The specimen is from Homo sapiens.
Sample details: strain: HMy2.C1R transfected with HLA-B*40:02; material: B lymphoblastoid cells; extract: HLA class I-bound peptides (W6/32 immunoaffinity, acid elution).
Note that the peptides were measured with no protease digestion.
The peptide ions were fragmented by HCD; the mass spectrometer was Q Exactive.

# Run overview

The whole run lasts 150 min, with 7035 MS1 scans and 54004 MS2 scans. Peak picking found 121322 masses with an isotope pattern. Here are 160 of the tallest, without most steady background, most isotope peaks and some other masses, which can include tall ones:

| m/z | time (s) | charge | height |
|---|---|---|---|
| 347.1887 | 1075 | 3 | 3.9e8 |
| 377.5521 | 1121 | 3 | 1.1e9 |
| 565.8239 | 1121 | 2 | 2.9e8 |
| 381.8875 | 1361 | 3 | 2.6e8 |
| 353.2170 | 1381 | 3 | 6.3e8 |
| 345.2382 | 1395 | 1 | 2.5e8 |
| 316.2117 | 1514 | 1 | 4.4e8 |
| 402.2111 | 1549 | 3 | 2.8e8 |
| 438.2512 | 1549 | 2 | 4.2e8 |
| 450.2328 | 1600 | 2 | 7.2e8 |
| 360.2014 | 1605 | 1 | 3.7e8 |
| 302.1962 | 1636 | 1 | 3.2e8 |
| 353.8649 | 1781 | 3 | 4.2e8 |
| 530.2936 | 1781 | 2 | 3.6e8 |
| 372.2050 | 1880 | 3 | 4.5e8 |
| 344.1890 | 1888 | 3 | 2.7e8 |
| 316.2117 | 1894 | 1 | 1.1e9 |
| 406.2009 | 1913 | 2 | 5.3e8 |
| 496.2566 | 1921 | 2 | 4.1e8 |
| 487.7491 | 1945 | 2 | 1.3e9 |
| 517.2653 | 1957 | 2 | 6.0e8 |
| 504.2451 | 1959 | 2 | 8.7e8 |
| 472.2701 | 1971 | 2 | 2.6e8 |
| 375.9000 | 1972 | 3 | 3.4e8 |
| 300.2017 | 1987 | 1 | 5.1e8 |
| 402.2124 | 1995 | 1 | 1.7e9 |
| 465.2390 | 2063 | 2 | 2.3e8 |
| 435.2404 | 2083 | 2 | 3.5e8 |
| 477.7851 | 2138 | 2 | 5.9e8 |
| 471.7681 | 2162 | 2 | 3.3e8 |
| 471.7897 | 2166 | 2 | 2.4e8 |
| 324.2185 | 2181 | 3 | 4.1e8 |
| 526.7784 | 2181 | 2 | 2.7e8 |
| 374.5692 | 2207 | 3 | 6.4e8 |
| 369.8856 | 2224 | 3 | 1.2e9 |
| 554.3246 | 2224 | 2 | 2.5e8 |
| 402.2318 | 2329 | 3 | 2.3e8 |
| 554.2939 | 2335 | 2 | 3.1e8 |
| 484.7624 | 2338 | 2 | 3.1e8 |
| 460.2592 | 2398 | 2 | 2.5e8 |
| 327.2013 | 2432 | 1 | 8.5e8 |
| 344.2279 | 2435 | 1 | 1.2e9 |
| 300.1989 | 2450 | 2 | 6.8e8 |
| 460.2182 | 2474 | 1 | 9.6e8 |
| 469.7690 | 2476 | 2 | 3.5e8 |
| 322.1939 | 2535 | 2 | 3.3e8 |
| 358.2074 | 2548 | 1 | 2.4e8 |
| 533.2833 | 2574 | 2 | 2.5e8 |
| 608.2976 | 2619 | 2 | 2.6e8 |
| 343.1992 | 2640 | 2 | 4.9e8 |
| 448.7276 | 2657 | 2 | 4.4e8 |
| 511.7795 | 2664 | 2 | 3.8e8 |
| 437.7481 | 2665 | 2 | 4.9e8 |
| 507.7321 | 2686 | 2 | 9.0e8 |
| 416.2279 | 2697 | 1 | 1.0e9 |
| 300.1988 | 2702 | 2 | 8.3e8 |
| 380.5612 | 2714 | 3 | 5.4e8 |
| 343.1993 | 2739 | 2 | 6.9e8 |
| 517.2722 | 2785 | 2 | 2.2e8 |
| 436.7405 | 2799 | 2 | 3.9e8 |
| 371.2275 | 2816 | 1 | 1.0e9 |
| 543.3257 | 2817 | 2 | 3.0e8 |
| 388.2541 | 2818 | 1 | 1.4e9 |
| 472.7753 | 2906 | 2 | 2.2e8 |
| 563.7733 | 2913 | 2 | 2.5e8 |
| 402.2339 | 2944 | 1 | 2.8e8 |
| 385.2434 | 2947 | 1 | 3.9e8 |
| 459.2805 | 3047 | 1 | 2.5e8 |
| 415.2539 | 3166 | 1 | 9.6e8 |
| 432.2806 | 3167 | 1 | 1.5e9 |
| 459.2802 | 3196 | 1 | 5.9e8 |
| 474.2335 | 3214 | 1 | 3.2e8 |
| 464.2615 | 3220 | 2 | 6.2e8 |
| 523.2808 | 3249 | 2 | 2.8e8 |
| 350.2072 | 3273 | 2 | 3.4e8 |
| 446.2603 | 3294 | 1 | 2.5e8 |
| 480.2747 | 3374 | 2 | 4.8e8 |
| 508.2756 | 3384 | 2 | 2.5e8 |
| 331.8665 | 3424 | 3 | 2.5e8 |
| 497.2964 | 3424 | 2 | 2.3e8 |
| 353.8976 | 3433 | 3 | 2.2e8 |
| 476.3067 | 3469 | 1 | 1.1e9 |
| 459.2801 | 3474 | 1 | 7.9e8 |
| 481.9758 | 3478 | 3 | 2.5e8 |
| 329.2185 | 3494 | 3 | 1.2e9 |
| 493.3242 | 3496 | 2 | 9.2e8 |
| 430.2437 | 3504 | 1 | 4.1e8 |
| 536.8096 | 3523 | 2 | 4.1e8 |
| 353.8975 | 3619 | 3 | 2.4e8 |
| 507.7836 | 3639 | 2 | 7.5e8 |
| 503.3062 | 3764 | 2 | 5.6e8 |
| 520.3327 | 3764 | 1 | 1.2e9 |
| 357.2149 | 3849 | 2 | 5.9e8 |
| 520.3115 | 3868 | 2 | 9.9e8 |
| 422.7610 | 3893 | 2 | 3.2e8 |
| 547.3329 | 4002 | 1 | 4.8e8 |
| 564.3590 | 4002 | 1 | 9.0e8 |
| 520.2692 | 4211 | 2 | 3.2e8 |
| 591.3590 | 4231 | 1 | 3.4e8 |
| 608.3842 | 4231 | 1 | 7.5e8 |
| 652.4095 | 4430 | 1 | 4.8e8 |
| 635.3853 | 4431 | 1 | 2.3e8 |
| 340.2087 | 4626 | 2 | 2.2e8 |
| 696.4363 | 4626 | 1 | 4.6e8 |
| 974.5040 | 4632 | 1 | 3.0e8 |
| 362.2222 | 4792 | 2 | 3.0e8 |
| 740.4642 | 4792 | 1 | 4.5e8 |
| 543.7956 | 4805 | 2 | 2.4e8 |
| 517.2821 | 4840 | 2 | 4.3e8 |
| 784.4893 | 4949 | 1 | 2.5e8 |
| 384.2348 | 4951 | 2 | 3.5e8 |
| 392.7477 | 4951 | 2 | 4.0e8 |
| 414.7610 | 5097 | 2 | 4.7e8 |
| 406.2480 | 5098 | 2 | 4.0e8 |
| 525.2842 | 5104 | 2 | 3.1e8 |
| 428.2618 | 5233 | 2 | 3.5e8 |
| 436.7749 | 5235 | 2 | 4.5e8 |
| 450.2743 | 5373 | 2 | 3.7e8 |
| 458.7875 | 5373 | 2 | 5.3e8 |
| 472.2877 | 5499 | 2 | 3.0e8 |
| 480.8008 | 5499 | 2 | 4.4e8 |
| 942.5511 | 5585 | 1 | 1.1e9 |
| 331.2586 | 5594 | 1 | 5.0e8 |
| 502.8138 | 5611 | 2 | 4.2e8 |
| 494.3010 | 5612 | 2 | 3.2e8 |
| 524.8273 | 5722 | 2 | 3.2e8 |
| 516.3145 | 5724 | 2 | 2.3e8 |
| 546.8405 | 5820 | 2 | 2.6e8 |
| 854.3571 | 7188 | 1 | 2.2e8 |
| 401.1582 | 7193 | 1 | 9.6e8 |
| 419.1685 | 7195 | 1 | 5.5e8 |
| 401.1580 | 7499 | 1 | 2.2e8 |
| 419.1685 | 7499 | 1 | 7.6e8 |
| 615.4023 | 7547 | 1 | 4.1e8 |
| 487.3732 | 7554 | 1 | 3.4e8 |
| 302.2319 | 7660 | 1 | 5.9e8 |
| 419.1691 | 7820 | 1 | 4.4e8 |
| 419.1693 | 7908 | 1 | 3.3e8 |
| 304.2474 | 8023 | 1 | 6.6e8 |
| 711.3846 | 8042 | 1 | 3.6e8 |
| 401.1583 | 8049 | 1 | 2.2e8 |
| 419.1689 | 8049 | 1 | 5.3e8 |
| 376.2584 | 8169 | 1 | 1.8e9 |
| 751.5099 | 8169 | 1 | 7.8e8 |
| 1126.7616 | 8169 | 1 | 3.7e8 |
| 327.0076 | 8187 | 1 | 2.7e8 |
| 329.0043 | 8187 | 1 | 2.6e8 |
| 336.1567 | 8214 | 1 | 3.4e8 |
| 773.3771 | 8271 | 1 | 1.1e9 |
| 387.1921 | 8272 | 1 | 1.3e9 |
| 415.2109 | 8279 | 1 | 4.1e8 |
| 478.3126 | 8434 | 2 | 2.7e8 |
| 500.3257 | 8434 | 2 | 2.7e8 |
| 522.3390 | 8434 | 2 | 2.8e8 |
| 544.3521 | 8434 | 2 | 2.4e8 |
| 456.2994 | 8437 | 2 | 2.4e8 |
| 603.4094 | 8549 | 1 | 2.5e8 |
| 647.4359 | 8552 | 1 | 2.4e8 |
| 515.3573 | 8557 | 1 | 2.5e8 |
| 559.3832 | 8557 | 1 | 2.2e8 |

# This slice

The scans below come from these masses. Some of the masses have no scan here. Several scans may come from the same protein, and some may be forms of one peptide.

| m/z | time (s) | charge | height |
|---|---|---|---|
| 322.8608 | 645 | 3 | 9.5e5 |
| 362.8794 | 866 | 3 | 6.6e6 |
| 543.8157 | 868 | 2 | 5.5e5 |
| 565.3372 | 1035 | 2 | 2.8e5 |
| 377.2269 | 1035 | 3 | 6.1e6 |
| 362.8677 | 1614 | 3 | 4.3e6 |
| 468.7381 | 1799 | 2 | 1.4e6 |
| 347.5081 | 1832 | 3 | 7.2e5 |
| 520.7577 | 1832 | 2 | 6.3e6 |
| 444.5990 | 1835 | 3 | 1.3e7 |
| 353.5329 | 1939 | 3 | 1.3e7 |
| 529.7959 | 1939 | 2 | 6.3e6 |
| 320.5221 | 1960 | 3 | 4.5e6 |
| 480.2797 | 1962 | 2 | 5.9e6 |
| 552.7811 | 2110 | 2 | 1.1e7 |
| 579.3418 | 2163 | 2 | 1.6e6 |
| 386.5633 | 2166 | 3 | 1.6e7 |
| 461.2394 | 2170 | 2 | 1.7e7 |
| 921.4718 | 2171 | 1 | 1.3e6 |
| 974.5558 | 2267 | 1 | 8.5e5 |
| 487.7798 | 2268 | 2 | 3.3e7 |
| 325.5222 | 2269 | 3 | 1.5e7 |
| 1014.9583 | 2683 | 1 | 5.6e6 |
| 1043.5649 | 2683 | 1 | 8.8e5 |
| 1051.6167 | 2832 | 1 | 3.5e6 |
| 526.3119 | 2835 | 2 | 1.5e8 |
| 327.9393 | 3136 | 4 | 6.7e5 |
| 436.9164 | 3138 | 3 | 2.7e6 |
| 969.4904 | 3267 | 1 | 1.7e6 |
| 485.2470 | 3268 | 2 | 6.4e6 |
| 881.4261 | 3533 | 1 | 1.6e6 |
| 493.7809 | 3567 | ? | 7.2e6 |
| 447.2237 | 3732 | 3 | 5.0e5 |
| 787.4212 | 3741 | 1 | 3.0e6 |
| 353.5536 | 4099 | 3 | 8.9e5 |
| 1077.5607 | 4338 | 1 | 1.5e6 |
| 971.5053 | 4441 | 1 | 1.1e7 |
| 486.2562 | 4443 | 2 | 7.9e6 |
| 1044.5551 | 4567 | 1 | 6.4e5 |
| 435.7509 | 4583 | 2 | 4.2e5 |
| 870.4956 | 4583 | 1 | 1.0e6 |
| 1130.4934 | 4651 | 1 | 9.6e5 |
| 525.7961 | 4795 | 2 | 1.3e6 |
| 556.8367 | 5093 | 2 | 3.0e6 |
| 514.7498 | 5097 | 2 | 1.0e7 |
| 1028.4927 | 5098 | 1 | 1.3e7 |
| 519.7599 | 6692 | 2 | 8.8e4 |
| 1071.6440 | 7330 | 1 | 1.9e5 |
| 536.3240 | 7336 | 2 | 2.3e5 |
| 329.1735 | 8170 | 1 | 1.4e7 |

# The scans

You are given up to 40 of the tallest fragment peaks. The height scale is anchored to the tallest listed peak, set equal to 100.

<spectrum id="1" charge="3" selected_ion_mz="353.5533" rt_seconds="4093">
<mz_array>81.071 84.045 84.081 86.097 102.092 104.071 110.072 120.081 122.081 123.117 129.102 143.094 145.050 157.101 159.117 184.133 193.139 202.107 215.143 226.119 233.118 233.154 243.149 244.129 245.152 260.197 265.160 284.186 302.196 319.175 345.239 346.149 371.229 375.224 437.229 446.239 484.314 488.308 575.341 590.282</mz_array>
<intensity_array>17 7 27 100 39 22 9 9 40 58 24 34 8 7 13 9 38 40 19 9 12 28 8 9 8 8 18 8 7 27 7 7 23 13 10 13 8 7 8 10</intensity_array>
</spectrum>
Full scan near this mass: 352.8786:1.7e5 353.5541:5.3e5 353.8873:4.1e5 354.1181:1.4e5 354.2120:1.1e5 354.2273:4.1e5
ID: KEILSLDKL
Est. probability: 65%
Lower-ranked matches: IKEISLDLK - 30%
Fragment assignments (best match):
| m/z | ion |
|---|---|
| 260.20 | y_2 +KL |
| 375.22 | y_3 +D |
| 488.31 | y_4 +L |
| 575.34 | y_5 +S |
| 371.23 | b_3 +KEI |
| 484.31 | b_4 +L |
| 84.05 | imm. E-H2O |
| 84.08 | imm. K-NH3 |
| 86.10 | imm. L/I |

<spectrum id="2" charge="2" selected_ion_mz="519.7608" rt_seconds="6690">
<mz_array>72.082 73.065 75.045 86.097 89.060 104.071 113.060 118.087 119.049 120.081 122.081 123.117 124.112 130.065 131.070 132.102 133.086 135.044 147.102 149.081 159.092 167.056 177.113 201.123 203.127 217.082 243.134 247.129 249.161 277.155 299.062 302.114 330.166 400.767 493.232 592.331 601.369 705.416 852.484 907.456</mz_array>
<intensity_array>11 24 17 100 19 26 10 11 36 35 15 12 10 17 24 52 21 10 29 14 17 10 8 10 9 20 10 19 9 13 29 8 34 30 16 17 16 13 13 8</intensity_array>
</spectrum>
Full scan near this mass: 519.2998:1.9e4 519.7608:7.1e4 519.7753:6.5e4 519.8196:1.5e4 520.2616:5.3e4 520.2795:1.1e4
ID: SEIYIWDL
Est. probability: 99%
Lower-ranked matches: none
Fragment assignments:
| m/z | ion |
|---|---|
| 132.10 | y_1 +L |
| 247.13 | y_2 +D |
| 217.08 | b_2 +SE |
| 330.17 | b_3 +I |
| 493.23 | b_4 +Y |
| 86.10 | imm. L/I |
| 159.09 | imm. W |

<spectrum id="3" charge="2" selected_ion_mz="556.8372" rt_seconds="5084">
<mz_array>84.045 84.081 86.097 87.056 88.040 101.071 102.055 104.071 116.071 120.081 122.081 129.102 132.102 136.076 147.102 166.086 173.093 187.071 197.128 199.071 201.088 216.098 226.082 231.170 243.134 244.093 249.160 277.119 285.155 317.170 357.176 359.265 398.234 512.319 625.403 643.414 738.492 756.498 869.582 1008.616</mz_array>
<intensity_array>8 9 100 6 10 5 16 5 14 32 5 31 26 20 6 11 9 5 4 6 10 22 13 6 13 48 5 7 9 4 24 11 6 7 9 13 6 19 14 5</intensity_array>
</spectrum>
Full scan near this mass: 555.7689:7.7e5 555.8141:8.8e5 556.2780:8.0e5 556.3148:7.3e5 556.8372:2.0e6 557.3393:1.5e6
ID: NEILNGIKVL
Est. probability: 99%
Lower-ranked matches: none
Fragment assignments:
| m/z | ion |
|---|---|
| 132.10 | y_1 +L |
| 231.17 | y_2 +V |
| 359.27 | y_3 +K |
| 643.41 | y_6 +NGI |
| 756.50 | y_7 +L |
| 869.58 | y_8 +I |
| 244.09 | b_2 +NE |
| 357.18 | b_3 +I |
| 226.08 | b_2-H2O |
| 87.06 | a_1 |
| 216.10 | a_2 |
| 243.13 | EI internal |
| 285.16 | LNG internal |
| 84.05 | imm. E-H2O |
| 84.08 | imm. K-NH3 |
| 86.10 | imm. L/I |
| 102.06 | imm. E |

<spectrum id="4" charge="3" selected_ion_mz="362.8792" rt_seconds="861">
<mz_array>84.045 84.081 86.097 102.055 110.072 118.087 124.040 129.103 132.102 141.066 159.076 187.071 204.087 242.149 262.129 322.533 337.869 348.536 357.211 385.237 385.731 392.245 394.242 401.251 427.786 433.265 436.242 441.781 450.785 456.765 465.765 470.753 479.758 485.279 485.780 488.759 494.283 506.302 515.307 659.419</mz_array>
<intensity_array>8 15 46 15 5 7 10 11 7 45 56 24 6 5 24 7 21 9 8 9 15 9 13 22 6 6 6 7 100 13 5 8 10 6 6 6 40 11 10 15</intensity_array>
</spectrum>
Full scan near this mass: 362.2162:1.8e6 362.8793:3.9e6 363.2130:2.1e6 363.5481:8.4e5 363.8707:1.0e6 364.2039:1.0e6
ID: GELQKRKEV
Est. probability: 99%
Lower-ranked matches: none
Fragment assignments:
| m/z | ion |
|---|---|
| 118.09 | y_1 +V |
| 659.42 | y_5 |
| 394.24 | y_6++ +Q |
| 450.79 | y_7++ +L |
| 515.31 | y_8++ +E |
| 187.07 | b_2 +GE |
| 485.28 | b_8++ |
| 357.21 | y_3-H2O |
| 385.24 | y_6-H2O++ |
| 385.73 | y_6-NH3++ |
| 441.78 | y_7-H2O++ |
| 506.30 | y_8-H2O++ |
| 159.08 | a_2 |
| 242.15 | LQ internal |
| 84.05 | imm. E-H2O |
| 84.08 | imm. K-NH3 |
| 86.10 | imm. L/I |
| 102.06 | imm. E |
| 485.78 | b_8++ M+1 |

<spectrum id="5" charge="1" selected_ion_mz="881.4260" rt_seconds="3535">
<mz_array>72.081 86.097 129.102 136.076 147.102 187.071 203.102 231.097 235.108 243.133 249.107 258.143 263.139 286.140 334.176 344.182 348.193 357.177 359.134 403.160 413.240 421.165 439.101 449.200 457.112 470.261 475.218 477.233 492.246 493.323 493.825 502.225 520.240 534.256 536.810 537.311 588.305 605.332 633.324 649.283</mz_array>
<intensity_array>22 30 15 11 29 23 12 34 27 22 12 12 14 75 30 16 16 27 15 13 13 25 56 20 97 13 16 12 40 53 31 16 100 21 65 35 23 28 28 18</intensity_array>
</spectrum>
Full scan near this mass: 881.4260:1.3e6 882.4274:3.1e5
ID: GEVYAIET
Est. probability: 99%
Lower-ranked matches: none
Fragment assignments:
| m/z | ion |
|---|---|
| 249.11 | y_2 +ET |
| 187.07 | b_2 +GE |
| 286.14 | b_3 +V |
| 449.20 | b_4 +Y |
| 520.24 | b_5 +A |
| 633.32 | b_6 +I |
| 231.10 | y_2-H2O |
| 344.18 | y_3-H2O |
| 502.23 | b_5-H2O |
| 258.14 | a_3 |
| 492.25 | a_5 |
| 605.33 | a_6 |
| 334.18 | VYA internal |
| 348.19 | YAI internal |
| 477.23 | YAIE internal |
| 72.08 | imm. V |
| 86.10 | imm. L/I |
| 136.08 | imm. Y |

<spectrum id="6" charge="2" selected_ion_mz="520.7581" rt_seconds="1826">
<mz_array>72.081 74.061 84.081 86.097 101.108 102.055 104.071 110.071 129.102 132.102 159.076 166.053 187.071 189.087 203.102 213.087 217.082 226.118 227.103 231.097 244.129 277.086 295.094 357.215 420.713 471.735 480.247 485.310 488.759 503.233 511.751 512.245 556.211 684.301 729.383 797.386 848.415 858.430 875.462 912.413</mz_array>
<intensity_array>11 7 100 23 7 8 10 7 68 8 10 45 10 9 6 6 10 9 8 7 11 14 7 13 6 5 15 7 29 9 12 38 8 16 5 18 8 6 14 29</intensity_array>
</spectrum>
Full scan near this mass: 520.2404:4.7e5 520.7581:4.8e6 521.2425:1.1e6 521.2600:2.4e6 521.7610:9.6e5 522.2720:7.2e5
ID: KDIKFNEM(ox)
Est. probability: 99%
Lower-ranked matches: none
Fragment assignments:
| m/z | ion |
|---|---|
| 166.05 | y_1 +M(ox) |
| 295.09 | y_2 +E |
| 556.21 | y_4 +FN |
| 684.30 | y_5 +K |
| 797.39 | y_6 +I |
| 912.41 | y_7 +D |
| 244.13 | b_2 +KD |
| 357.22 | b_3 +I |
| 485.31 | b_4 +K |
| 875.46 | b_7 +FNE |
| 231.10 | y_2-CH4SO |
| 277.09 | y_2-H2O |
| 848.42 | y_7-CH4SO |
| 226.12 | b_2-H2O |
| 227.10 | b_2-NH3 |
| 858.43 | b_7-NH3 |
| 101.11 | a_1 |
| 488.76 | parent-CH4SO++ |
| 511.75 | parent-H2O++ |
| 512.25 | parent-NH3++ |
| 84.08 | imm. K-NH3 |
| 86.10 | imm. L/I |
| 102.06 | imm. E |

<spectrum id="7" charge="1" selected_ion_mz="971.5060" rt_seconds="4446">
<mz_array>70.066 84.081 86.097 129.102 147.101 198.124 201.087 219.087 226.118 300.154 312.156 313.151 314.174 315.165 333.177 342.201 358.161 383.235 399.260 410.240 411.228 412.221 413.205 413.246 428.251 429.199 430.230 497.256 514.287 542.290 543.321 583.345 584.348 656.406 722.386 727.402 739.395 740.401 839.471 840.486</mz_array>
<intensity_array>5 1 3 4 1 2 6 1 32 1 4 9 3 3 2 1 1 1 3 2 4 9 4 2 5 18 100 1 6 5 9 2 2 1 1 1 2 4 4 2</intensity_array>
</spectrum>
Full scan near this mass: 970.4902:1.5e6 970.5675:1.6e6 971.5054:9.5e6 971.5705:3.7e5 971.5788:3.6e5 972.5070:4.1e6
ID: AELDIPQSV
Est. probability: 99%
Lower-ranked matches: none
Fragment assignments:
| m/z | ion |
|---|---|
| 333.18 | y_3 +QSV |
| 430.23 | y_4 +P |
| 543.32 | y_5 +I |
| 201.09 | b_2 +AE |
| 314.17 | b_3 +L |
| 429.20 | b_4 +D |
| 542.29 | b_5 +I |
| 315.17 | y_3-H2O |
| 412.22 | y_4-H2O |
| 413.21 | y_4-NH3 |
| 514.29 | a_5 |
| 198.12 | PQ-CO internal |
| 226.12 | PQ internal |
| 313.15 | PQS internal |
| 342.20 | LDI internal |
| 358.16 | ELD internal |
| 70.07 | imm. P |
| 86.10 | imm. L/I |

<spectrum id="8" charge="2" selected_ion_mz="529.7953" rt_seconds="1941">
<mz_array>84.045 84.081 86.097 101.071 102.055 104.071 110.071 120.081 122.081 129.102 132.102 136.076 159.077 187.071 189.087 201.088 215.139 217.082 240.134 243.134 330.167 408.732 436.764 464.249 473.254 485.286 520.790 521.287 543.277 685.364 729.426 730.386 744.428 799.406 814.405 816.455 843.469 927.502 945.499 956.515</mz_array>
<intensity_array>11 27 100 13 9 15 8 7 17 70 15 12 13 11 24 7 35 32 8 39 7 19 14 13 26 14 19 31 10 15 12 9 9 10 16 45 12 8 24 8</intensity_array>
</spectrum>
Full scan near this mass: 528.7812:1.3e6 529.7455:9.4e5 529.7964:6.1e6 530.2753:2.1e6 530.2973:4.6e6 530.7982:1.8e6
ID: GEKDLKQQL
Est. probability: 99%
Lower-ranked matches: none
Fragment assignments:
| m/z | ion |
|---|---|
| 132.10 | y_1 +L |
| 744.43 | y_6 |
| 436.76 | y_7++ +K |
| 187.07 | b_2 +GE |
| 543.28 | b_5 +KDL |
| 464.25 | b_8++ +KQQ |
| 243.13 | y_2-NH3 |
| 159.08 | a_2 |
| 520.79 | parent-H2O++ |
| 521.29 | parent-NH3++ |
| 84.05 | imm. E-H2O |
| 84.08 | imm. K-NH3 |
| 86.10 | imm. L/I |
| 101.07 | imm. Q |
| 102.06 | imm. E |
Probably co-isolated: SEIERQAQV, 2+, precursor 530.27. Ions: b_2 217.08, b_3 330.17, y_6 730.39, b_7 814.41, y_7 843.47

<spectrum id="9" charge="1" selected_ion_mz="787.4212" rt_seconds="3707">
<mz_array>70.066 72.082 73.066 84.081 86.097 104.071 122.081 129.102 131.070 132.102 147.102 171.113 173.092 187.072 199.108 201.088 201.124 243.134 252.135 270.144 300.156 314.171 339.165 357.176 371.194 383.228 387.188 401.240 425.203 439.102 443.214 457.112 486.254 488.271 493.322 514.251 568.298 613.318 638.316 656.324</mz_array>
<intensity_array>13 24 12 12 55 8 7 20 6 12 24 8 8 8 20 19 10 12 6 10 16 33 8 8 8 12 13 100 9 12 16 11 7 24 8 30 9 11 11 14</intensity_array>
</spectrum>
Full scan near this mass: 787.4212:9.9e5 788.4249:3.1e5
ID: GEISPTAL
Est. probability: 60%
Lower-ranked matches: DLASPTAL - 40%
Fragment assignments (best match):
| m/z | ion |
|---|---|
| 132.10 | y_1 +L |
| 401.24 | y_4 +PTA |
| 488.27 | y_5 +S |
| 187.07 | b_2 +GE |
| 300.16 | b_3 +I |
| 387.19 | b_4 +S |
| 656.32 | b_7 +PTA |
| 383.23 | y_4-H2O |
| 638.32 | b_7-H2O |
| 171.11 | PT-CO internal |
| 173.09 | TA internal |
| 199.11 | PT internal |
| 201.12 | IS internal |
| 243.13 | EI internal |
| 252.14 | PTA-H2O internal |
| 270.14 | PTA internal |
| 357.18 | SPTA internal |
| 70.07 | imm. P |
| 86.10 | imm. L/I |

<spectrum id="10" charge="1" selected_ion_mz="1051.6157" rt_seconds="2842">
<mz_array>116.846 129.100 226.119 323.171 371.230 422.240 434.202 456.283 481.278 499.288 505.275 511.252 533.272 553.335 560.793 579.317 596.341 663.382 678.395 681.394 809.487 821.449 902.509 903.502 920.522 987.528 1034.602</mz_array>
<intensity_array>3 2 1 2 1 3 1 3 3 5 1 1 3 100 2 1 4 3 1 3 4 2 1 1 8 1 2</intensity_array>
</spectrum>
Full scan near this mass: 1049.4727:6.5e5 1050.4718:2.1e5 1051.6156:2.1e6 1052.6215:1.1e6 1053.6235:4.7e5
ID: IEKQPPQVL
Est. probability: 99%
Lower-ranked matches: none
Fragment assignments:
| m/z | ion |
|---|---|
| 456.28 | y_4 |
| 553.34 | y_5 +P |
| 681.39 | y_6 +Q |
| 809.49 | y_7 +K |
| 371.23 | b_3 +IEK |
| 499.29 | b_4 +Q |
| 596.34 | b_5 +P |
| 821.45 | b_7 +PQ |
| 920.52 | b_8 +V |
| 481.28 | b_4-H2O |
| 579.32 | b_5-NH3 |
| 902.51 | b_8-H2O |
| 903.50 | b_8-NH3 |
| 226.12 | QP internal |
| 323.17 | QPP internal |
| 422.24 | PPQV internal |

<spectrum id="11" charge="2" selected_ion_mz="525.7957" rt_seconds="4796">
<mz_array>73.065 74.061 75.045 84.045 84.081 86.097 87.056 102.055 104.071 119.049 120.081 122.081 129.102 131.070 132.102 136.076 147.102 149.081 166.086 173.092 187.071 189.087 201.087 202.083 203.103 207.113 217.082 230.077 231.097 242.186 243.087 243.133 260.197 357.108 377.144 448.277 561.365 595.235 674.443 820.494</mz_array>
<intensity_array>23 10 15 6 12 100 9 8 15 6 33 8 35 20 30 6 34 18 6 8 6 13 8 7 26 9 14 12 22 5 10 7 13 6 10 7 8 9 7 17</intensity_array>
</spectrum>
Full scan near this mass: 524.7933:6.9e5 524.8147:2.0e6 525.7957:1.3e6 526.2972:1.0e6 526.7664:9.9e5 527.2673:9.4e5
ID: TEFNSLVKL
Est. probability: 80%
Lower-ranked matches: NDFLLKTSL - 5%
Fragment assignments (best match):
| m/z | ion |
|---|---|
| 132.10 | y_1 +L |
| 260.20 | y_2 +K |
| 820.49 | y_7 |
| 231.10 | b_2 +TE |
| 242.19 | y_2-H2O |
| 74.06 | a_1 |
| 203.10 | a_2 |
| 202.08 | NS internal |
| 84.05 | imm. E-H2O |
| 84.08 | imm. K-NH3 |
| 86.10 | imm. L/I |
| 87.06 | imm. N |
| 102.06 | imm. E |
| 120.08 | imm. F |

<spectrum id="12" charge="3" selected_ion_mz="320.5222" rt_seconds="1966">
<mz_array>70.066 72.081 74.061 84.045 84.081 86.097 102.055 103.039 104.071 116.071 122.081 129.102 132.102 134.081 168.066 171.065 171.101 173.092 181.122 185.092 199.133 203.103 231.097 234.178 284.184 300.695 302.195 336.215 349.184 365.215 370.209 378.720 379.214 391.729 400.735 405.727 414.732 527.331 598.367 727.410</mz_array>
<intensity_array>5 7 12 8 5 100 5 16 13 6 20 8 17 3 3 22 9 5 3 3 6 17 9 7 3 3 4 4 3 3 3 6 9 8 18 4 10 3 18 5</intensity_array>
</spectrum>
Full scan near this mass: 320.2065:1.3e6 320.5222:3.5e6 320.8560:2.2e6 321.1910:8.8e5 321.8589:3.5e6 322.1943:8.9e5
ID: TEKRIEAL
Est. probability: 90%
Lower-ranked matches: none
Fragment assignments:
| m/z | ion |
|---|---|
| 132.10 | y_1 +L |
| 231.10 | b_2 +TE |
| 379.21 | b_6++ |
| 414.73 | b_7++ +A |
| 370.21 | b_6-H2O++ |
| 405.73 | b_7-H2O++ |
| 74.06 | a_1 |
| 203.10 | a_2 |
| 527.33 | EKRI internal |
| 84.05 | imm. E-H2O |
| 84.08 | imm. K-NH3 |
| 86.10 | imm. L/I |
| 102.06 | imm. E |

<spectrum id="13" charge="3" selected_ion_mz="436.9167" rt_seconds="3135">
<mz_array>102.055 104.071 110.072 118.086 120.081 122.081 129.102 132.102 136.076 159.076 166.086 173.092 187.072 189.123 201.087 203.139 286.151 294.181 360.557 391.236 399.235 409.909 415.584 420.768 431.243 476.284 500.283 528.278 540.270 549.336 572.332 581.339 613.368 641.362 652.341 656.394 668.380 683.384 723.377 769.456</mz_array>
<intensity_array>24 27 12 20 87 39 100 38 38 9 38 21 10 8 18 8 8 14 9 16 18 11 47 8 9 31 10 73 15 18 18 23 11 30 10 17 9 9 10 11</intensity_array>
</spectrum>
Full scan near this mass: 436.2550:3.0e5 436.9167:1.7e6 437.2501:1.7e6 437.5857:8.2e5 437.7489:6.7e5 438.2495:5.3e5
ID: REIELKVM(ox)KF
Est. probability: 99%
Lower-ranked matches: none
Fragment assignments:
| m/z | ion |
|---|---|
| 166.09 | y_1 +F |
| 294.18 | y_2 +K |
| 668.38 | y_5 +KVM(ox) |
| 391.24 | y_6++ +L |
| 286.15 | b_2 +RE |
| 399.24 | b_3 +I |
| 528.28 | b_4 +E |
| 641.36 | b_5 +L |
| 769.46 | b_6 +K |
| 572.33 | b_9++ +VM(ox)K |
| 476.28 | y_4-CH4SO |
| 500.28 | a_4 |
| 613.37 | a_5 |
| 415.58 | parent-CH4SO+++ |
| 431.24 | parent-NH3+++ |
| 102.06 | imm. E |
| 120.08 | imm. F |

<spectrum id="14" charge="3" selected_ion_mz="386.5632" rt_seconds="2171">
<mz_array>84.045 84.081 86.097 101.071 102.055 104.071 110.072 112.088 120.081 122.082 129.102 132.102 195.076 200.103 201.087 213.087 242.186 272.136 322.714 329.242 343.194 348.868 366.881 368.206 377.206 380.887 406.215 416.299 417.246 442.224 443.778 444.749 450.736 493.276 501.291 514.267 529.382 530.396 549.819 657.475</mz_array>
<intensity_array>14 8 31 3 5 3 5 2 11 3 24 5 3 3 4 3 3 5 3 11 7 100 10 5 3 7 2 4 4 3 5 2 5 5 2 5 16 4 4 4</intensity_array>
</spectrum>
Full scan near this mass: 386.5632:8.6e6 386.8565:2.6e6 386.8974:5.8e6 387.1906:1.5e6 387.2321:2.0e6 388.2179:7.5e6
ID: RDVTRIERI
Est. probability: 98%
Lower-ranked matches: none
Fragment assignments:
| m/z | ion |
|---|---|
| 132.10 | y_1 +I |
| 417.25 | y_3 +ER |
| 443.78 | y_7++ |
| 501.29 | y_8++ +D |
| 272.14 | b_2 +RD |
| 380.89 | parent-NH3+++ |
| 84.05 | imm. E-H2O |
| 86.10 | imm. L/I |
| 102.06 | imm. E |
| 112.09 | imm. R-NH3 |

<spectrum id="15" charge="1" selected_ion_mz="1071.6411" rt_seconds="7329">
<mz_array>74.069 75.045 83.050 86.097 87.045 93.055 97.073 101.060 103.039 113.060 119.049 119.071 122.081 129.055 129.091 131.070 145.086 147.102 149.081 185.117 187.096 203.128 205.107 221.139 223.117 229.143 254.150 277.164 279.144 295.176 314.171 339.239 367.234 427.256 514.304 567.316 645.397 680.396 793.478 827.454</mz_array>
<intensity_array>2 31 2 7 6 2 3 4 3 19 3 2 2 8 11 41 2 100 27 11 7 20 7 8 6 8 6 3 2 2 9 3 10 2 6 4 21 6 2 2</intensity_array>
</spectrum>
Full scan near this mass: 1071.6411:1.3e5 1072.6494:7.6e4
ID: AEIIPGVLFI
Est. probability: 90%
Lower-ranked matches: none
Fragment assignments:
| m/z | ion |
|---|---|
| 645.40 | y_6 |
| 314.17 | b_3 +AEI |
| 427.26 | b_4 +I |
| 680.40 | b_7 +PGV |
| 793.48 | b_8 +L |
| 86.10 | imm. L/I |

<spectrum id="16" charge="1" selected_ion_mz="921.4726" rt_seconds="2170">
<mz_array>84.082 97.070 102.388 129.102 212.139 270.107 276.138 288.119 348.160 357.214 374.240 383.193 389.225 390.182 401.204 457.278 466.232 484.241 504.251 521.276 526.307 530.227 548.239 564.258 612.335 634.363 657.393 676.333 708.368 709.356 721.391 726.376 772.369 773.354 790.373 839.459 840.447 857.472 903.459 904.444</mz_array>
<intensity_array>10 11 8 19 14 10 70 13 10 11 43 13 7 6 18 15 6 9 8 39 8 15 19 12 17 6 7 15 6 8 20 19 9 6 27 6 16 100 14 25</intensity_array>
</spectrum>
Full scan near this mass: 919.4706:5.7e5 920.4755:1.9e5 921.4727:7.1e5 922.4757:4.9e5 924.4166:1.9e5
ID: AESIM(ox)KNL
Est. probability: 99%
Lower-ranked matches: none
Fragment assignments:
| m/z | ion |
|---|---|
| 374.24 | y_3 +KNL |
| 521.28 | y_4 +M(ox) |
| 634.36 | y_5 +I |
| 721.39 | y_6 +S |
| 288.12 | b_3 +AES |
| 401.20 | b_4 +I |
| 548.24 | b_5 +M(ox) |
| 676.33 | b_6 +K |
| 790.37 | b_7 +N |
| 457.28 | y_4-CH4SO |
| 504.25 | y_4-NH3 |
| 657.39 | y_6-CH4SO |
| 383.19 | b_4-H2O |
| 484.24 | b_5-CH4SO |
| 530.23 | b_5-H2O |
| 612.34 | b_6-CH4SO |
| 726.38 | b_7-CH4SO |
| 772.37 | b_7-H2O |
| 773.35 | b_7-NH3 |
| 857.47 | parent-CH4SO |
| 903.46 | parent-H2O |
| 904.44 | parent-NH3 |
| 276.14 | M(ox)K internal |
| 348.16 | SIM(ox) internal |
| 389.23 | IM(ox)K internal |
| 390.18 | M(ox)KN internal |
| 84.08 | imm. K-NH3 |

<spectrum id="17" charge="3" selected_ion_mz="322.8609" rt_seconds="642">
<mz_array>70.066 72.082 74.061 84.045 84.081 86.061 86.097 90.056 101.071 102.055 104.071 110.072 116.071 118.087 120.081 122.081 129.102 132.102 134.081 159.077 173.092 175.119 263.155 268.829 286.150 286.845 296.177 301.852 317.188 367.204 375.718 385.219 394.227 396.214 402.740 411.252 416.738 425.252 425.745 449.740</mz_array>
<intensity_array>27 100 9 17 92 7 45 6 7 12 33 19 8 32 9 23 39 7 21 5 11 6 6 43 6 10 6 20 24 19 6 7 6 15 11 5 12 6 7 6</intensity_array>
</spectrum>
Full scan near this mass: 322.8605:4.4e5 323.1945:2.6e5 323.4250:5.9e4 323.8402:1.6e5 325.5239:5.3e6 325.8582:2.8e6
ID: KEVHKQVV
Est. probability: 70%
Lower-ranked matches: none
Fragment assignments:
| m/z | ion |
|---|---|
| 118.09 | y_1 +V |
| 375.72 | b_6++ |
| 425.25 | b_7++ +V |
| 367.20 | b_6-NH3++ |
| 416.74 | b_7-NH3++ |
| 317.19 | parent-NH3+++ |
| 72.08 | imm. V |
| 84.05 | imm. E-H2O |
| 84.08 | imm. K-NH3 |
| 101.07 | imm. Q |
| 102.06 | imm. E |
| 110.07 | imm. H |

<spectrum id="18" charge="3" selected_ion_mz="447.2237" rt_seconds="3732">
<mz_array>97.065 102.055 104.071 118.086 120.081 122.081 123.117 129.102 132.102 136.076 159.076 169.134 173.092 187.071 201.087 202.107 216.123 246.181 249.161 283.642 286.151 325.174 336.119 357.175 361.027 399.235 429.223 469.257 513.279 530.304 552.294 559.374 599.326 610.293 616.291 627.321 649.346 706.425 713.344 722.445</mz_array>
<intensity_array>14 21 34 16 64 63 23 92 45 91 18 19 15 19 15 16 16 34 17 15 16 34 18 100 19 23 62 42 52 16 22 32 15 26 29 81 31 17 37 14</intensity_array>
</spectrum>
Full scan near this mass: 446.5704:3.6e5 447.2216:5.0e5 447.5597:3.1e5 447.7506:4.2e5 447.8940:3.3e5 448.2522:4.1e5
ID: REINNPM(ox)FRF
Est. probability: 99%
Lower-ranked matches: none
Fragment assignments:
| m/z | ion |
|---|---|
| 469.26 | y_3 +FRF |
| 616.29 | y_4 +M(ox) |
| 713.34 | y_5 +P |
| 357.18 | y_5++ |
| 286.15 | b_2 +RE |
| 399.24 | b_3 +I |
| 513.28 | b_4 +N |
| 627.32 | b_5 +N |
| 552.29 | y_4-CH4SO |
| 649.35 | y_5-CH4SO |
| 325.17 | y_5-CH4SO++ |
| 610.29 | b_5-NH3 |
| 599.33 | a_5 |
| 102.06 | imm. E |
| 120.08 | imm. F |

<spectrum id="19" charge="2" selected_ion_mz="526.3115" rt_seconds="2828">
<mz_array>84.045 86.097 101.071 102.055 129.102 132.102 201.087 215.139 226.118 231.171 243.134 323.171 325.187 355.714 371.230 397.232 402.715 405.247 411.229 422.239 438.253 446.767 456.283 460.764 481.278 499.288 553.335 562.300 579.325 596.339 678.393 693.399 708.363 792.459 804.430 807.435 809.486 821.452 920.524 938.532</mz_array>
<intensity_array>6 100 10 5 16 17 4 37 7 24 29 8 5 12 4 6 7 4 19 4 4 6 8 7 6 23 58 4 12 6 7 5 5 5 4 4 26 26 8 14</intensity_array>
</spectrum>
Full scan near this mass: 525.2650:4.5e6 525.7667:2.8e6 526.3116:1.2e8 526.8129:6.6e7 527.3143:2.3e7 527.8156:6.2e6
Same neutral mass as scan 10, in a different charge state and at about the same time. The peaks in common include that scan's b_3, b_4, b_5, b_7, b_8, y_4, y_5 and y_7.
ID: IEKQPPQVL
Est. probability: 99%
Lower-ranked matches: none
Fragment assignments:
| m/z | ion |
|---|---|
| 132.10 | y_1 +L |
| 231.17 | y_2 +V |
| 456.28 | y_4 +PQ |
| 553.34 | y_5 +P |
| 809.49 | y_7 +KQ |
| 405.25 | y_7++ |
| 938.53 | y_8 +E |
| 243.13 | b_2 +IE |
| 371.23 | b_3 +K |
| 499.29 | b_4 +Q |
| 596.34 | b_5 +P |
| 693.40 | b_6 +P |
| 821.45 | b_7 +Q |
| 411.23 | b_7++ |
| 920.52 | b_8 +V |
| 460.76 | b_8++ |
| 792.46 | y_7-NH3 |
| 481.28 | b_4-H2O |
| 804.43 | b_7-NH3 |
| 402.72 | b_7-NH3++ |
| 215.14 | a_2 |
| 226.12 | QP internal |
| 323.17 | QPP internal |
| 325.19 | PQV internal |
| 422.24 | PPQV internal |
| 84.05 | imm. E-H2O |
| 86.10 | imm. L/I |
| 101.07 | imm. Q |
| 102.06 | imm. E |

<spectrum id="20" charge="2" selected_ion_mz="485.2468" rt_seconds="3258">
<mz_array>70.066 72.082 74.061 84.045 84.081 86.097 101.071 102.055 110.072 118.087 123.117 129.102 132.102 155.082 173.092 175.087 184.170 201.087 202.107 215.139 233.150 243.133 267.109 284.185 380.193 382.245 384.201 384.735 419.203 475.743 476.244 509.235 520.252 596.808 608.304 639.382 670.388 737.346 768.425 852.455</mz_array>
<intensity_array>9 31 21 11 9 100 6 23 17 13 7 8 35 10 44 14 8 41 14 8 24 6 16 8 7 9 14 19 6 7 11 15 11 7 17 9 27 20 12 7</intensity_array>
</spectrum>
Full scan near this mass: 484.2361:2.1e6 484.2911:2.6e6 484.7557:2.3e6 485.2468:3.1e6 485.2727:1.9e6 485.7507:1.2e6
ID: HEIEVETI
Est. probability: 99%
Lower-ranked matches: none
Fragment assignments:
| m/z | ion |
|---|---|
| 132.10 | y_1 +I |
| 233.15 | y_2 +T |
| 267.11 | b_2 +HE |
| 380.19 | b_3 +I |
| 509.24 | b_4 +E |
| 608.30 | b_5 +V |
| 737.35 | b_6 +E |
| 215.14 | y_2-H2O |
| 476.24 | parent-H2O++ |
| 243.13 | EI internal |
| 72.08 | imm. V |
| 74.06 | imm. T |
| 84.05 | imm. E-H2O |
| 86.10 | imm. L/I |
| 102.06 | imm. E |
| 110.07 | imm. H |

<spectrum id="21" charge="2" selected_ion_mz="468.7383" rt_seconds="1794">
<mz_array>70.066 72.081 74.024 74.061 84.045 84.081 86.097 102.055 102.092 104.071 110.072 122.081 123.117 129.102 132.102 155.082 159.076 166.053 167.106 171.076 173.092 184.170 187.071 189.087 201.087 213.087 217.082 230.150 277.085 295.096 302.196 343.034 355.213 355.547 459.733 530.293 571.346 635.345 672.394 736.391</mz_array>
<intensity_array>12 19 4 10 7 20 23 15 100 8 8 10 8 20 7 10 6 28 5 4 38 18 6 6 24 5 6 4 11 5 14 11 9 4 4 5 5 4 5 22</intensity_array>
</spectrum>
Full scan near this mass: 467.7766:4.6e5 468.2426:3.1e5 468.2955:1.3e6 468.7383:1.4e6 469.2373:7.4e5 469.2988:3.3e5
ID: AETKVLEM(ox)
Est. probability: 99%
Lower-ranked matches: none
Fragment assignments:
| m/z | ion |
|---|---|
| 166.05 | y_1 +M(ox) |
| 295.10 | y_2 +E |
| 635.35 | y_5 +KVL |
| 736.39 | y_6 +T |
| 201.09 | b_2 +AE |
| 277.09 | y_2-H2O |
| 571.35 | y_5-CH4SO |
| 672.39 | y_6-CH4SO |
| 173.09 | a_2 |
| 459.73 | parent-H2O++ |
| 72.08 | imm. V |
| 74.06 | imm. T |
| 84.05 | imm. E-H2O |
| 84.08 | imm. K-NH3 |
| 86.10 | imm. L/I |
| 102.06 | imm. E |

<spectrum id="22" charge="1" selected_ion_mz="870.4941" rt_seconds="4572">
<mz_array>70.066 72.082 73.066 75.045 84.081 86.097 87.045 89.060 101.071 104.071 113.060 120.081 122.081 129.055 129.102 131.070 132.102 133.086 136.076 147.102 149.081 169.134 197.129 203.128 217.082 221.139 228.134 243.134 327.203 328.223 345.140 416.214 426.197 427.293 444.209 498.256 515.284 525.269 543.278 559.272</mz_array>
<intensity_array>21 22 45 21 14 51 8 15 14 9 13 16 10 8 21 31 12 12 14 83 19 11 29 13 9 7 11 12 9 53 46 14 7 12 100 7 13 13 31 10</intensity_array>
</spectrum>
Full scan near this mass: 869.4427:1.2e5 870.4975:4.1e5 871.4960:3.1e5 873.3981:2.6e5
ID: SEQVVPVL
Est. probability: 99%
Lower-ranked matches: none
Fragment assignments:
| m/z | ion |
|---|---|
| 132.10 | y_1 +L |
| 328.22 | y_3 +PV |
| 427.29 | y_4 +V |
| 217.08 | b_2 +SE |
| 345.14 | b_3 +Q |
| 444.21 | b_4 +V |
| 543.28 | b_5 +V |
| 426.20 | b_4-H2O |
| 525.27 | b_5-H2O |
| 416.21 | a_4 |
| 515.28 | a_5 |
| 169.13 | VP-CO internal |
| 197.13 | VP internal |
| 228.13 | QV internal |
| 327.20 | QVV internal |
| 70.07 | imm. P |
| 72.08 | imm. V |
| 86.10 | imm. L/I |
| 101.07 | imm. Q |

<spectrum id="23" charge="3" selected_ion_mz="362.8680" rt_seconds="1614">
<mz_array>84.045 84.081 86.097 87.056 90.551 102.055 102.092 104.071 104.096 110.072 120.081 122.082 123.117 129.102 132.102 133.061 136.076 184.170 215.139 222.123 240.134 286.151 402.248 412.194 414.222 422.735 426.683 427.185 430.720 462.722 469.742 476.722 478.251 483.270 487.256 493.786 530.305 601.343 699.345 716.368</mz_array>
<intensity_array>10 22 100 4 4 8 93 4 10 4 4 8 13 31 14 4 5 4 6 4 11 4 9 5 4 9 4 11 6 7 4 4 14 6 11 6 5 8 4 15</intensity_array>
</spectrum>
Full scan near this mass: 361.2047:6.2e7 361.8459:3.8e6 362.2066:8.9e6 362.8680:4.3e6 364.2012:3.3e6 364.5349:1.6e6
ID: LEKDAQNRL
Est. probability: 99%
Lower-ranked matches: none
Fragment assignments:
| m/z | ion |
|---|---|
| 132.10 | y_1 +L |
| 402.25 | y_3 +NR |
| 530.31 | y_4 +Q |
| 601.34 | y_5 +A |
| 716.37 | y_6 +D |
| 422.74 | y_7++ +K |
| 487.26 | y_8++ +E |
| 478.25 | b_8++ |
| 699.35 | y_6-NH3 |
| 414.22 | y_7-NH3++ |
| 469.74 | b_8-NH3++ |
| 215.14 | a_2 |
| 84.05 | imm. E-H2O |
| 84.08 | imm. K-NH3 |
| 86.10 | imm. L/I |
| 87.06 | imm. N |
| 102.06 | imm. E |

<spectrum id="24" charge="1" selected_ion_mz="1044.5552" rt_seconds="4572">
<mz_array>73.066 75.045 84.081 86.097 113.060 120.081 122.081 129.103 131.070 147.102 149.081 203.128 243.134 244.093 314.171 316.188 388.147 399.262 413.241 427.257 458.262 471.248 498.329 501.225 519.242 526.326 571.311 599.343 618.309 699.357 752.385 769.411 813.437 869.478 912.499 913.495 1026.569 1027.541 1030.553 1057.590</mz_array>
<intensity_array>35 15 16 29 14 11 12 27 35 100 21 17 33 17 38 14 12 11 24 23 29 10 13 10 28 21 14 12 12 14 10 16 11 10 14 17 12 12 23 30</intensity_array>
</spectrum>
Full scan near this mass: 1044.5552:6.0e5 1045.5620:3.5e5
ID: LEALVNEGSL
Est. probability: 99%
Lower-ranked matches: none
Fragment assignments:
| m/z | ion |
|---|---|
| 519.24 | y_5 |
| 618.31 | y_6 +V |
| 243.13 | b_2 +LE |
| 314.17 | b_3 +A |
| 427.26 | b_4 +L |
| 526.33 | b_5 +V |
| 769.41 | b_7 +NE |
| 752.39 | b_7-NH3 |
| 399.26 | a_4 |
| 498.33 | a_5 |
| 1027.54 | parent-NH3 |
| 388.15 | NEGS internal |
| 413.24 | EALV internal |
| 86.10 | imm. L/I |

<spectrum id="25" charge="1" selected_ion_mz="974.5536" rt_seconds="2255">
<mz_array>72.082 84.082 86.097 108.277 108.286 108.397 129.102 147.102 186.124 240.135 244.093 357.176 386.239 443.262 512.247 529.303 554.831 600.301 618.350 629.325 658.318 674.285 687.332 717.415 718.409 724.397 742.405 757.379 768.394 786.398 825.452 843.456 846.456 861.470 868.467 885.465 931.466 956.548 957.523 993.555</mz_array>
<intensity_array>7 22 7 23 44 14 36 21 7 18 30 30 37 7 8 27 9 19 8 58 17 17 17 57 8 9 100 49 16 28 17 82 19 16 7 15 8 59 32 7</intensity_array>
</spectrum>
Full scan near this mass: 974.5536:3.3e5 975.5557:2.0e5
ID: KEKGGELTL
Est. probability: 99%
Lower-ranked matches: none
Fragment assignments:
| m/z | ion |
|---|---|
| 717.42 | y_7 |
| 846.46 | y_8 +E |
| 386.24 | b_3 +KEK |
| 443.26 | b_4 +G |
| 629.33 | b_6 +GE |
| 742.41 | b_7 +L |
| 843.46 | b_8 +T |
| 724.40 | b_7-H2O |
| 825.45 | b_8-H2O |
| 956.55 | parent-H2O |
| 957.52 | parent-NH3 |
| 186.12 | KG internal |
| 244.09 | GGE internal |
| 357.18 | GGEL internal |
| 84.08 | imm. K-NH3 |
| 86.10 | imm. L/I |

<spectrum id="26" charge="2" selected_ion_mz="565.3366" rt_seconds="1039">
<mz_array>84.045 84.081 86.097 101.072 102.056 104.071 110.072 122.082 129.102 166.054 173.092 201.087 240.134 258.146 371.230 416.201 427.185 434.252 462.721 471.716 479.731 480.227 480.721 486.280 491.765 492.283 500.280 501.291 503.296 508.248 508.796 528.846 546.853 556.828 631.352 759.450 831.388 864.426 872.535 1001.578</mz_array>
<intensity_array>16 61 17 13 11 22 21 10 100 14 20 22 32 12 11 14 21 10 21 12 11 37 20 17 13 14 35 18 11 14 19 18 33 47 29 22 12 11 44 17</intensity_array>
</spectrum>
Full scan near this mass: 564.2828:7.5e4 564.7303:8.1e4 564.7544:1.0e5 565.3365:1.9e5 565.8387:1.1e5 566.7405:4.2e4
ID: KELKQSRQL
Est. probability: 99%
Lower-ranked matches: none
Fragment assignments:
| m/z | ion |
|---|---|
| 503.30 | y_4 |
| 631.35 | y_5 +Q |
| 759.45 | y_6 +K |
| 872.54 | y_7 +L |
| 1001.58 | y_8 +E |
| 501.29 | y_8++ |
| 258.15 | b_2 +KE |
| 371.23 | b_3 +L |
| 492.28 | y_8-H2O++ |
| 240.13 | b_2-H2O |
| 556.83 | parent-NH3++ |
| 84.05 | imm. E-H2O |
| 84.08 | imm. K-NH3 |
| 86.10 | imm. L/I |
| 101.07 | imm. Q |
| 102.06 | imm. E |

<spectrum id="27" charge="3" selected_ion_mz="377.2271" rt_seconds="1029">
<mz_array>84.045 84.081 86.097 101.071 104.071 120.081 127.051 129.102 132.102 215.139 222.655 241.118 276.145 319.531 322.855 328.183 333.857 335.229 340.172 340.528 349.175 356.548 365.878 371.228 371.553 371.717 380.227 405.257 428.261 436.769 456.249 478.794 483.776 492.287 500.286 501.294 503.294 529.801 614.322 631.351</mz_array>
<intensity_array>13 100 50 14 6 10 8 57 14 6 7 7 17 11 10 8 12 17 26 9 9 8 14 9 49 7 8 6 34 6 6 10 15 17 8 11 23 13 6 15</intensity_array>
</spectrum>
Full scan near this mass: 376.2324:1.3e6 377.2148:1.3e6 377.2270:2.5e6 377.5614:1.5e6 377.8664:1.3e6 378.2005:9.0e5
Same neutral mass as scan 26, at another charge and at about the same time. Shared peaks include scan 26's b_3, y_4, y_5 and y_8++.
ID: KELKQSRQL
Est. probability: 99%
Lower-ranked matches: none
Fragment assignments:
| m/z | ion |
|---|---|
| 132.10 | y_1 +L |
| 503.29 | y_4 +SRQ |
| 631.35 | y_5 +Q |
| 380.23 | y_6++ +K |
| 436.77 | y_7++ +L |
| 501.29 | y_8++ +E |
| 371.23 | b_3 +KEL |
| 614.32 | y_5-NH3 |
| 371.72 | y_6-NH3++ |
| 492.29 | y_8-H2O++ |
| 241.12 | b_2-NH3 |
| 371.55 | parent-NH3+++ |
| 84.05 | imm. E-H2O |
| 84.08 | imm. K-NH3 |
| 86.10 | imm. L/I |
| 101.07 | imm. Q |

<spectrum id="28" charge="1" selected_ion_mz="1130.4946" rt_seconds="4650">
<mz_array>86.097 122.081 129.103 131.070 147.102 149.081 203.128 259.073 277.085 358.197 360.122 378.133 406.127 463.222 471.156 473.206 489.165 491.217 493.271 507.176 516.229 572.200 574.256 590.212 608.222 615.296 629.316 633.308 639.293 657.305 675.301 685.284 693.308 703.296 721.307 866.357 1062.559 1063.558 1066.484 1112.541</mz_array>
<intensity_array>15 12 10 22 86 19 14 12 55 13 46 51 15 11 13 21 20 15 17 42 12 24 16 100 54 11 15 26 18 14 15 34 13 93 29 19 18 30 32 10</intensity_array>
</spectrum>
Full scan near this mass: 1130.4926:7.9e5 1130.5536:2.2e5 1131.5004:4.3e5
ID: TEM(ox)ETIYDL
Est. probability: 99%
Lower-ranked matches: none
Fragment assignments:
| m/z | ion |
|---|---|
| 378.13 | b_3 +TEM(ox) |
| 507.18 | b_4 +E |
| 608.22 | b_5 +T |
| 721.31 | b_6 +I |
| 489.17 | b_4-H2O |
| 590.21 | b_5-H2O |
| 657.31 | b_6-CH4SO |
| 703.30 | b_6-H2O |
| 866.36 | b_7-H2O |
| 693.31 | a_6 |
| 406.13 | EM(ox)E internal |
| 491.22 | M(ox)ETI internal |
| 86.10 | imm. L/I |

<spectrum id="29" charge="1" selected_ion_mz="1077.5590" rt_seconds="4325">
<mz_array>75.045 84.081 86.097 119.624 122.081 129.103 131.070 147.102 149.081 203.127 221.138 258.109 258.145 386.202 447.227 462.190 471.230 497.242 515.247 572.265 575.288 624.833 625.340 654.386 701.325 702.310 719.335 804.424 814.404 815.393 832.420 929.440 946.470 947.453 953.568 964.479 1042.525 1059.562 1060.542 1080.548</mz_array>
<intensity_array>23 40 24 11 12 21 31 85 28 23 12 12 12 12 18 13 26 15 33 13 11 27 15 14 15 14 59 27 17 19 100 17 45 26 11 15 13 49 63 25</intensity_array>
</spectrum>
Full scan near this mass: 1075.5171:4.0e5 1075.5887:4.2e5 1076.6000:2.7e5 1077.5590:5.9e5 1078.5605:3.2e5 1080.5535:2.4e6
ID: KEQEGFINL
Est. probability: 99%
Lower-ranked matches: none
Fragment assignments:
| m/z | ion |
|---|---|
| 258.15 | b_2 +KE |
| 386.20 | b_3 +Q |
| 515.25 | b_4 +E |
| 572.27 | b_5 +G |
| 719.34 | b_6 +F |
| 832.42 | b_7 +I |
| 946.47 | b_8 +N |
| 497.24 | b_4-H2O |
| 701.33 | b_6-H2O |
| 702.31 | b_6-NH3 |
| 814.40 | b_7-H2O |
| 815.39 | b_7-NH3 |
| 929.44 | b_8-NH3 |
| 804.42 | a_7 |
| 1059.56 | parent-H2O |
| 1060.54 | parent-NH3 |
| 258.11 | EQ internal |
| 447.23 | EGFI internal |
| 84.08 | imm. K-NH3 |
| 86.10 | imm. L/I |

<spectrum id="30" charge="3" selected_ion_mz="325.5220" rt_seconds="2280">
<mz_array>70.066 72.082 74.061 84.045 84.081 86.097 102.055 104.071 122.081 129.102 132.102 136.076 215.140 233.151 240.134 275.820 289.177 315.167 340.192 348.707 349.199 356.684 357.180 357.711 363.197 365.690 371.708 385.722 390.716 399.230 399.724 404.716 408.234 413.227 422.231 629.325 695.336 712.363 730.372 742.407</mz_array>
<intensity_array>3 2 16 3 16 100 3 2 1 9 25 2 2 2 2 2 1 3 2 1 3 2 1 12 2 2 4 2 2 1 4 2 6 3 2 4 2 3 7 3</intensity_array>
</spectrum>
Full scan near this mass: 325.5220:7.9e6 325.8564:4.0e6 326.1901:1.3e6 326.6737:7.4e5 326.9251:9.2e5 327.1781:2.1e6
ID: KEKGGELTL
Est. probability: 80%
Lower-ranked matches: KEGSNLLTI - 10%
Fragment assignments (best match):
| m/z | ion |
|---|---|
| 132.10 | y_1 +L |
| 233.15 | y_2 +T |
| 629.33 | b_6 |
| 315.17 | b_6++ |
| 742.41 | b_7 +L |
| 371.71 | b_7++ |
| 422.23 | b_8++ +T |
| 215.14 | y_2-H2O |
| 240.13 | b_2-H2O |
| 363.20 | b_7-NH3++ |
| 413.23 | b_8-H2O++ |
| 357.18 | GGEL internal |
| 74.06 | imm. T |
| 84.05 | imm. E-H2O |
| 84.08 | imm. K-NH3 |
| 86.10 | imm. L/I |
| 102.06 | imm. E |

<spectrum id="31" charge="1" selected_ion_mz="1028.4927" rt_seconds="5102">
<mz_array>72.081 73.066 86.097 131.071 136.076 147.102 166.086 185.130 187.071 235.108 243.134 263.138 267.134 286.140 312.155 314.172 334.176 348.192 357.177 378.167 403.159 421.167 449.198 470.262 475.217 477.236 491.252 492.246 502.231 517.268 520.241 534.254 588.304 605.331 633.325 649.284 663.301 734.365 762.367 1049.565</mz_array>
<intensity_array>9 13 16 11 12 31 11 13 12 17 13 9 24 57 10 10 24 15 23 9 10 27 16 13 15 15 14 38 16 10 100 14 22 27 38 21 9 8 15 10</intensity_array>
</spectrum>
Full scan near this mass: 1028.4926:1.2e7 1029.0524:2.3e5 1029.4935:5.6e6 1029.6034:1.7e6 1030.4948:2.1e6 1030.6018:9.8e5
Against scan 5, the neutral mass is about 147.07 Da heavier. Shared peaks include scan 5's b_2, b_3, b_5 and b_6.
ID: GEVYAIETF
Est. probability: 99%
Lower-ranked matches: none
Fragment assignments:
| m/z | ion |
|---|---|
| 166.09 | y_1 +F |
| 267.13 | y_2 +T |
| 187.07 | b_2 +GE |
| 286.14 | b_3 +V |
| 520.24 | b_5 +YA |
| 633.33 | b_6 +I |
| 762.37 | b_7 +E |
| 378.17 | y_3-H2O |
| 491.25 | y_4-H2O |
| 502.23 | b_5-H2O |
| 492.25 | a_5 |
| 605.33 | a_6 |
| 185.13 | AI internal |
| 235.11 | YA internal |
| 243.13 | IE internal |
| 263.14 | VY internal |
| 314.17 | AIE internal |
| 334.18 | VYA internal |
| 348.19 | YAI internal |
| 477.24 | YAIE internal |
| 72.08 | imm. V |
| 86.10 | imm. L/I |
| 136.08 | imm. Y |

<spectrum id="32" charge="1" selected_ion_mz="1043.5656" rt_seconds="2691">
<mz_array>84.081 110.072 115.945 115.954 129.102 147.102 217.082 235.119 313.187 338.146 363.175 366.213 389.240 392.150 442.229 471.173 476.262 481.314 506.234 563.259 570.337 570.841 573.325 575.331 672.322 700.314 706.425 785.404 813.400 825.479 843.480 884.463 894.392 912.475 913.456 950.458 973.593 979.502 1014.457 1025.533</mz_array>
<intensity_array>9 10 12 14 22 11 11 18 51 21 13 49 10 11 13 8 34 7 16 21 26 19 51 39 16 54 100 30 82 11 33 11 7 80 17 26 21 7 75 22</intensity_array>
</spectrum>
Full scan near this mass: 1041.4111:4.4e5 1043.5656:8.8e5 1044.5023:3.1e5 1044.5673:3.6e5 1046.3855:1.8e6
ID: AEHPAGHLVL
Est. probability: 99%
Lower-ranked matches: none
Fragment assignments:
| m/z | ion |
|---|---|
| 481.31 | y_4 |
| 706.43 | y_7 +PAG |
| 843.48 | y_8 +H |
| 338.15 | b_3 +AEH |
| 506.23 | b_5 +PA |
| 563.26 | b_6 +G |
| 700.31 | b_7 +H |
| 813.40 | b_8 +L |
| 912.48 | b_9 +V |
| 672.32 | a_7 |
| 785.40 | a_8 |
| 235.12 | HP internal |
| 363.18 | HPAG internal |
| 476.26 | PAGHL internal |
| 575.33 | PAGHLV internal |
| 110.07 | imm. H |

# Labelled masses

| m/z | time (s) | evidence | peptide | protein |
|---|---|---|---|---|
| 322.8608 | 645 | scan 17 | KEVHKQVV (uncertain) | LDHA, if the peptide is right |
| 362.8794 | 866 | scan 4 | GELQKRKEV | RUVBL2 |
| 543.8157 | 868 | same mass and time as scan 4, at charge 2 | GELQKRKEV | RUVBL2 |
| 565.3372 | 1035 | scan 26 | KELKQSRQL | PUM3 |
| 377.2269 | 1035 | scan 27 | KELKQSRQL | PUM3 |
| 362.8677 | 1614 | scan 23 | LEKDAQNRL | QRICH1 |
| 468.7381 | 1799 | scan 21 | AETKVLEM(ox) | RNF40 |
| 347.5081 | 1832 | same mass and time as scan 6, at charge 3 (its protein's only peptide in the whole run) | KDIKFNEM(ox) | IDH3A (rests on one peptide) |
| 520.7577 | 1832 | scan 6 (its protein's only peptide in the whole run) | KDIKFNEM(ox) | IDH3A (rests on one peptide) |
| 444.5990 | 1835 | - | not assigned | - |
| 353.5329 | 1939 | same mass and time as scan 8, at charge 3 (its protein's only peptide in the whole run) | GEKDLKQQL | RNF8 (rests on one peptide) |
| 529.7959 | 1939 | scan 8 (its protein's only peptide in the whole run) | GEKDLKQQL | RNF8 (rests on one peptide) |
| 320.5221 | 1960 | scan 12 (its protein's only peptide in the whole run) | TEKRIEAL | CHMP7 (rests on one peptide) |
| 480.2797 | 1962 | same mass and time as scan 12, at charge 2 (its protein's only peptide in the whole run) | TEKRIEAL | CHMP7 (rests on one peptide) |
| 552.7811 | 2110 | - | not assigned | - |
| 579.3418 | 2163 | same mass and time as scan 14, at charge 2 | RDVTRIERI | RUVBL2 |
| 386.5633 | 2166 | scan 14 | RDVTRIERI | RUVBL2 |
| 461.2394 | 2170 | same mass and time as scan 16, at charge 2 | AESIM(ox)KNL | LDHA |
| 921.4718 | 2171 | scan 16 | AESIM(ox)KNL | LDHA |
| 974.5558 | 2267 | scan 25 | KEKGGELTL | DTX3L |
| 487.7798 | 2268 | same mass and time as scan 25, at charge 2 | KEKGGELTL | DTX3L |
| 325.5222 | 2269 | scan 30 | KEKGGELTL (uncertain) | DTX3L, if the peptide is right |
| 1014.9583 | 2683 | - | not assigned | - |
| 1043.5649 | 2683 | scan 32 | AEHPAGHLVL | PUM3 |
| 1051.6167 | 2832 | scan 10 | IEKQPPQVL | STAT5A (or a close relative) |
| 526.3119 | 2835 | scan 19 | IEKQPPQVL | STAT5A (or a close relative) |
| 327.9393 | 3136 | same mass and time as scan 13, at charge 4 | REIELKVM(ox)KF | U2SURP |
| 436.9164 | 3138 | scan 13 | REIELKVM(ox)KF | U2SURP |
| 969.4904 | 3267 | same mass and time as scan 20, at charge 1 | HEIEVETI | YY1 |
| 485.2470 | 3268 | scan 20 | HEIEVETI | YY1 |
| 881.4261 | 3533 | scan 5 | GEVYAIET | METAP2 |
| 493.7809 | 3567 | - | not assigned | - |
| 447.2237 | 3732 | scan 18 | REINNPM(ox)FRF | U2SURP |
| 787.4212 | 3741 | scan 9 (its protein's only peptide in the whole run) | GEISPTAL (uncertain) | SLC2A14 (or a close relative), if the peptide is right (rests on one peptide) |
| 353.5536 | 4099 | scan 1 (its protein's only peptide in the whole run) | KEILSLDKL (uncertain) | CCNG2, if the peptide is right (rests on one peptide) |
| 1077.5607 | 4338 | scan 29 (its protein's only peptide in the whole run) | KEQEGFINL | FBXO8 (rests on one peptide) |
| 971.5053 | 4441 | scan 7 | AELDIPQSV | CLPTM1 |
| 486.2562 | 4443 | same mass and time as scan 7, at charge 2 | AELDIPQSV | CLPTM1 |
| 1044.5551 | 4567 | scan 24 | LEALVNEGSL | RILPL2 |
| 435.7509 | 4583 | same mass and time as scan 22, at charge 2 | SEQVVPVL | ABCC1 |
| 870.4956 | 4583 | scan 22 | SEQVVPVL | ABCC1 |
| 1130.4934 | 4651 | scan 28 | TEM(ox)ETIYDL | RUVBL2 |
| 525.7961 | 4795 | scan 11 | TEFNSLVKL (uncertain) | EIF2AK4, if the peptide is right |
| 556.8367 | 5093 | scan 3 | NEILNGIKVL | ABCC1 |
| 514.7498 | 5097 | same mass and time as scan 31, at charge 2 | GEVYAIETF | METAP2 |
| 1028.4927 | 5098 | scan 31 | GEVYAIETF | METAP2 |
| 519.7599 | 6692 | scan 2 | SEIYIWDL | SEC31A |
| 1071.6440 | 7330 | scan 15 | AEIIPGVLFI | RUVBL2 |
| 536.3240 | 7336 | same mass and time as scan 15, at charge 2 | AEIIPGVLFI | RUVBL2 |
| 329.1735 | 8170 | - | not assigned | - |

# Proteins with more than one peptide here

- Scans 3 and 22: 2 peptides of Multidrug resistance-associated protein 1 (ABCC1, P33527). These scans cover residues 250-257 and 506-515 of its 1531 residues.
- Scans 4, 14, 15 and 28: 4 peptides of RuvB-like 2 (RUVBL2, Q9Y230). These scans cover residues 14-22, 166-174, 230-238 and 289-298 of its 463 residues.
- Scans 5 and 31: 2 peptides of Methionine aminopeptidase 2 (METAP2, P50579). These scans cover residues 358-366 of its 478 residues.
- Scans 13 and 18: 2 peptides of U2 snRNP-associated SURP motif-containing protein (U2SURP, O15042). These scans cover residues 452-461 and 845-854 of its 1029 residues.
- Scans 26, 27 and 32: 2 peptides of Pumilio homolog 3 (PUM3, Q15397). These scans cover residues 118-126 and 549-558 of its 648 residues.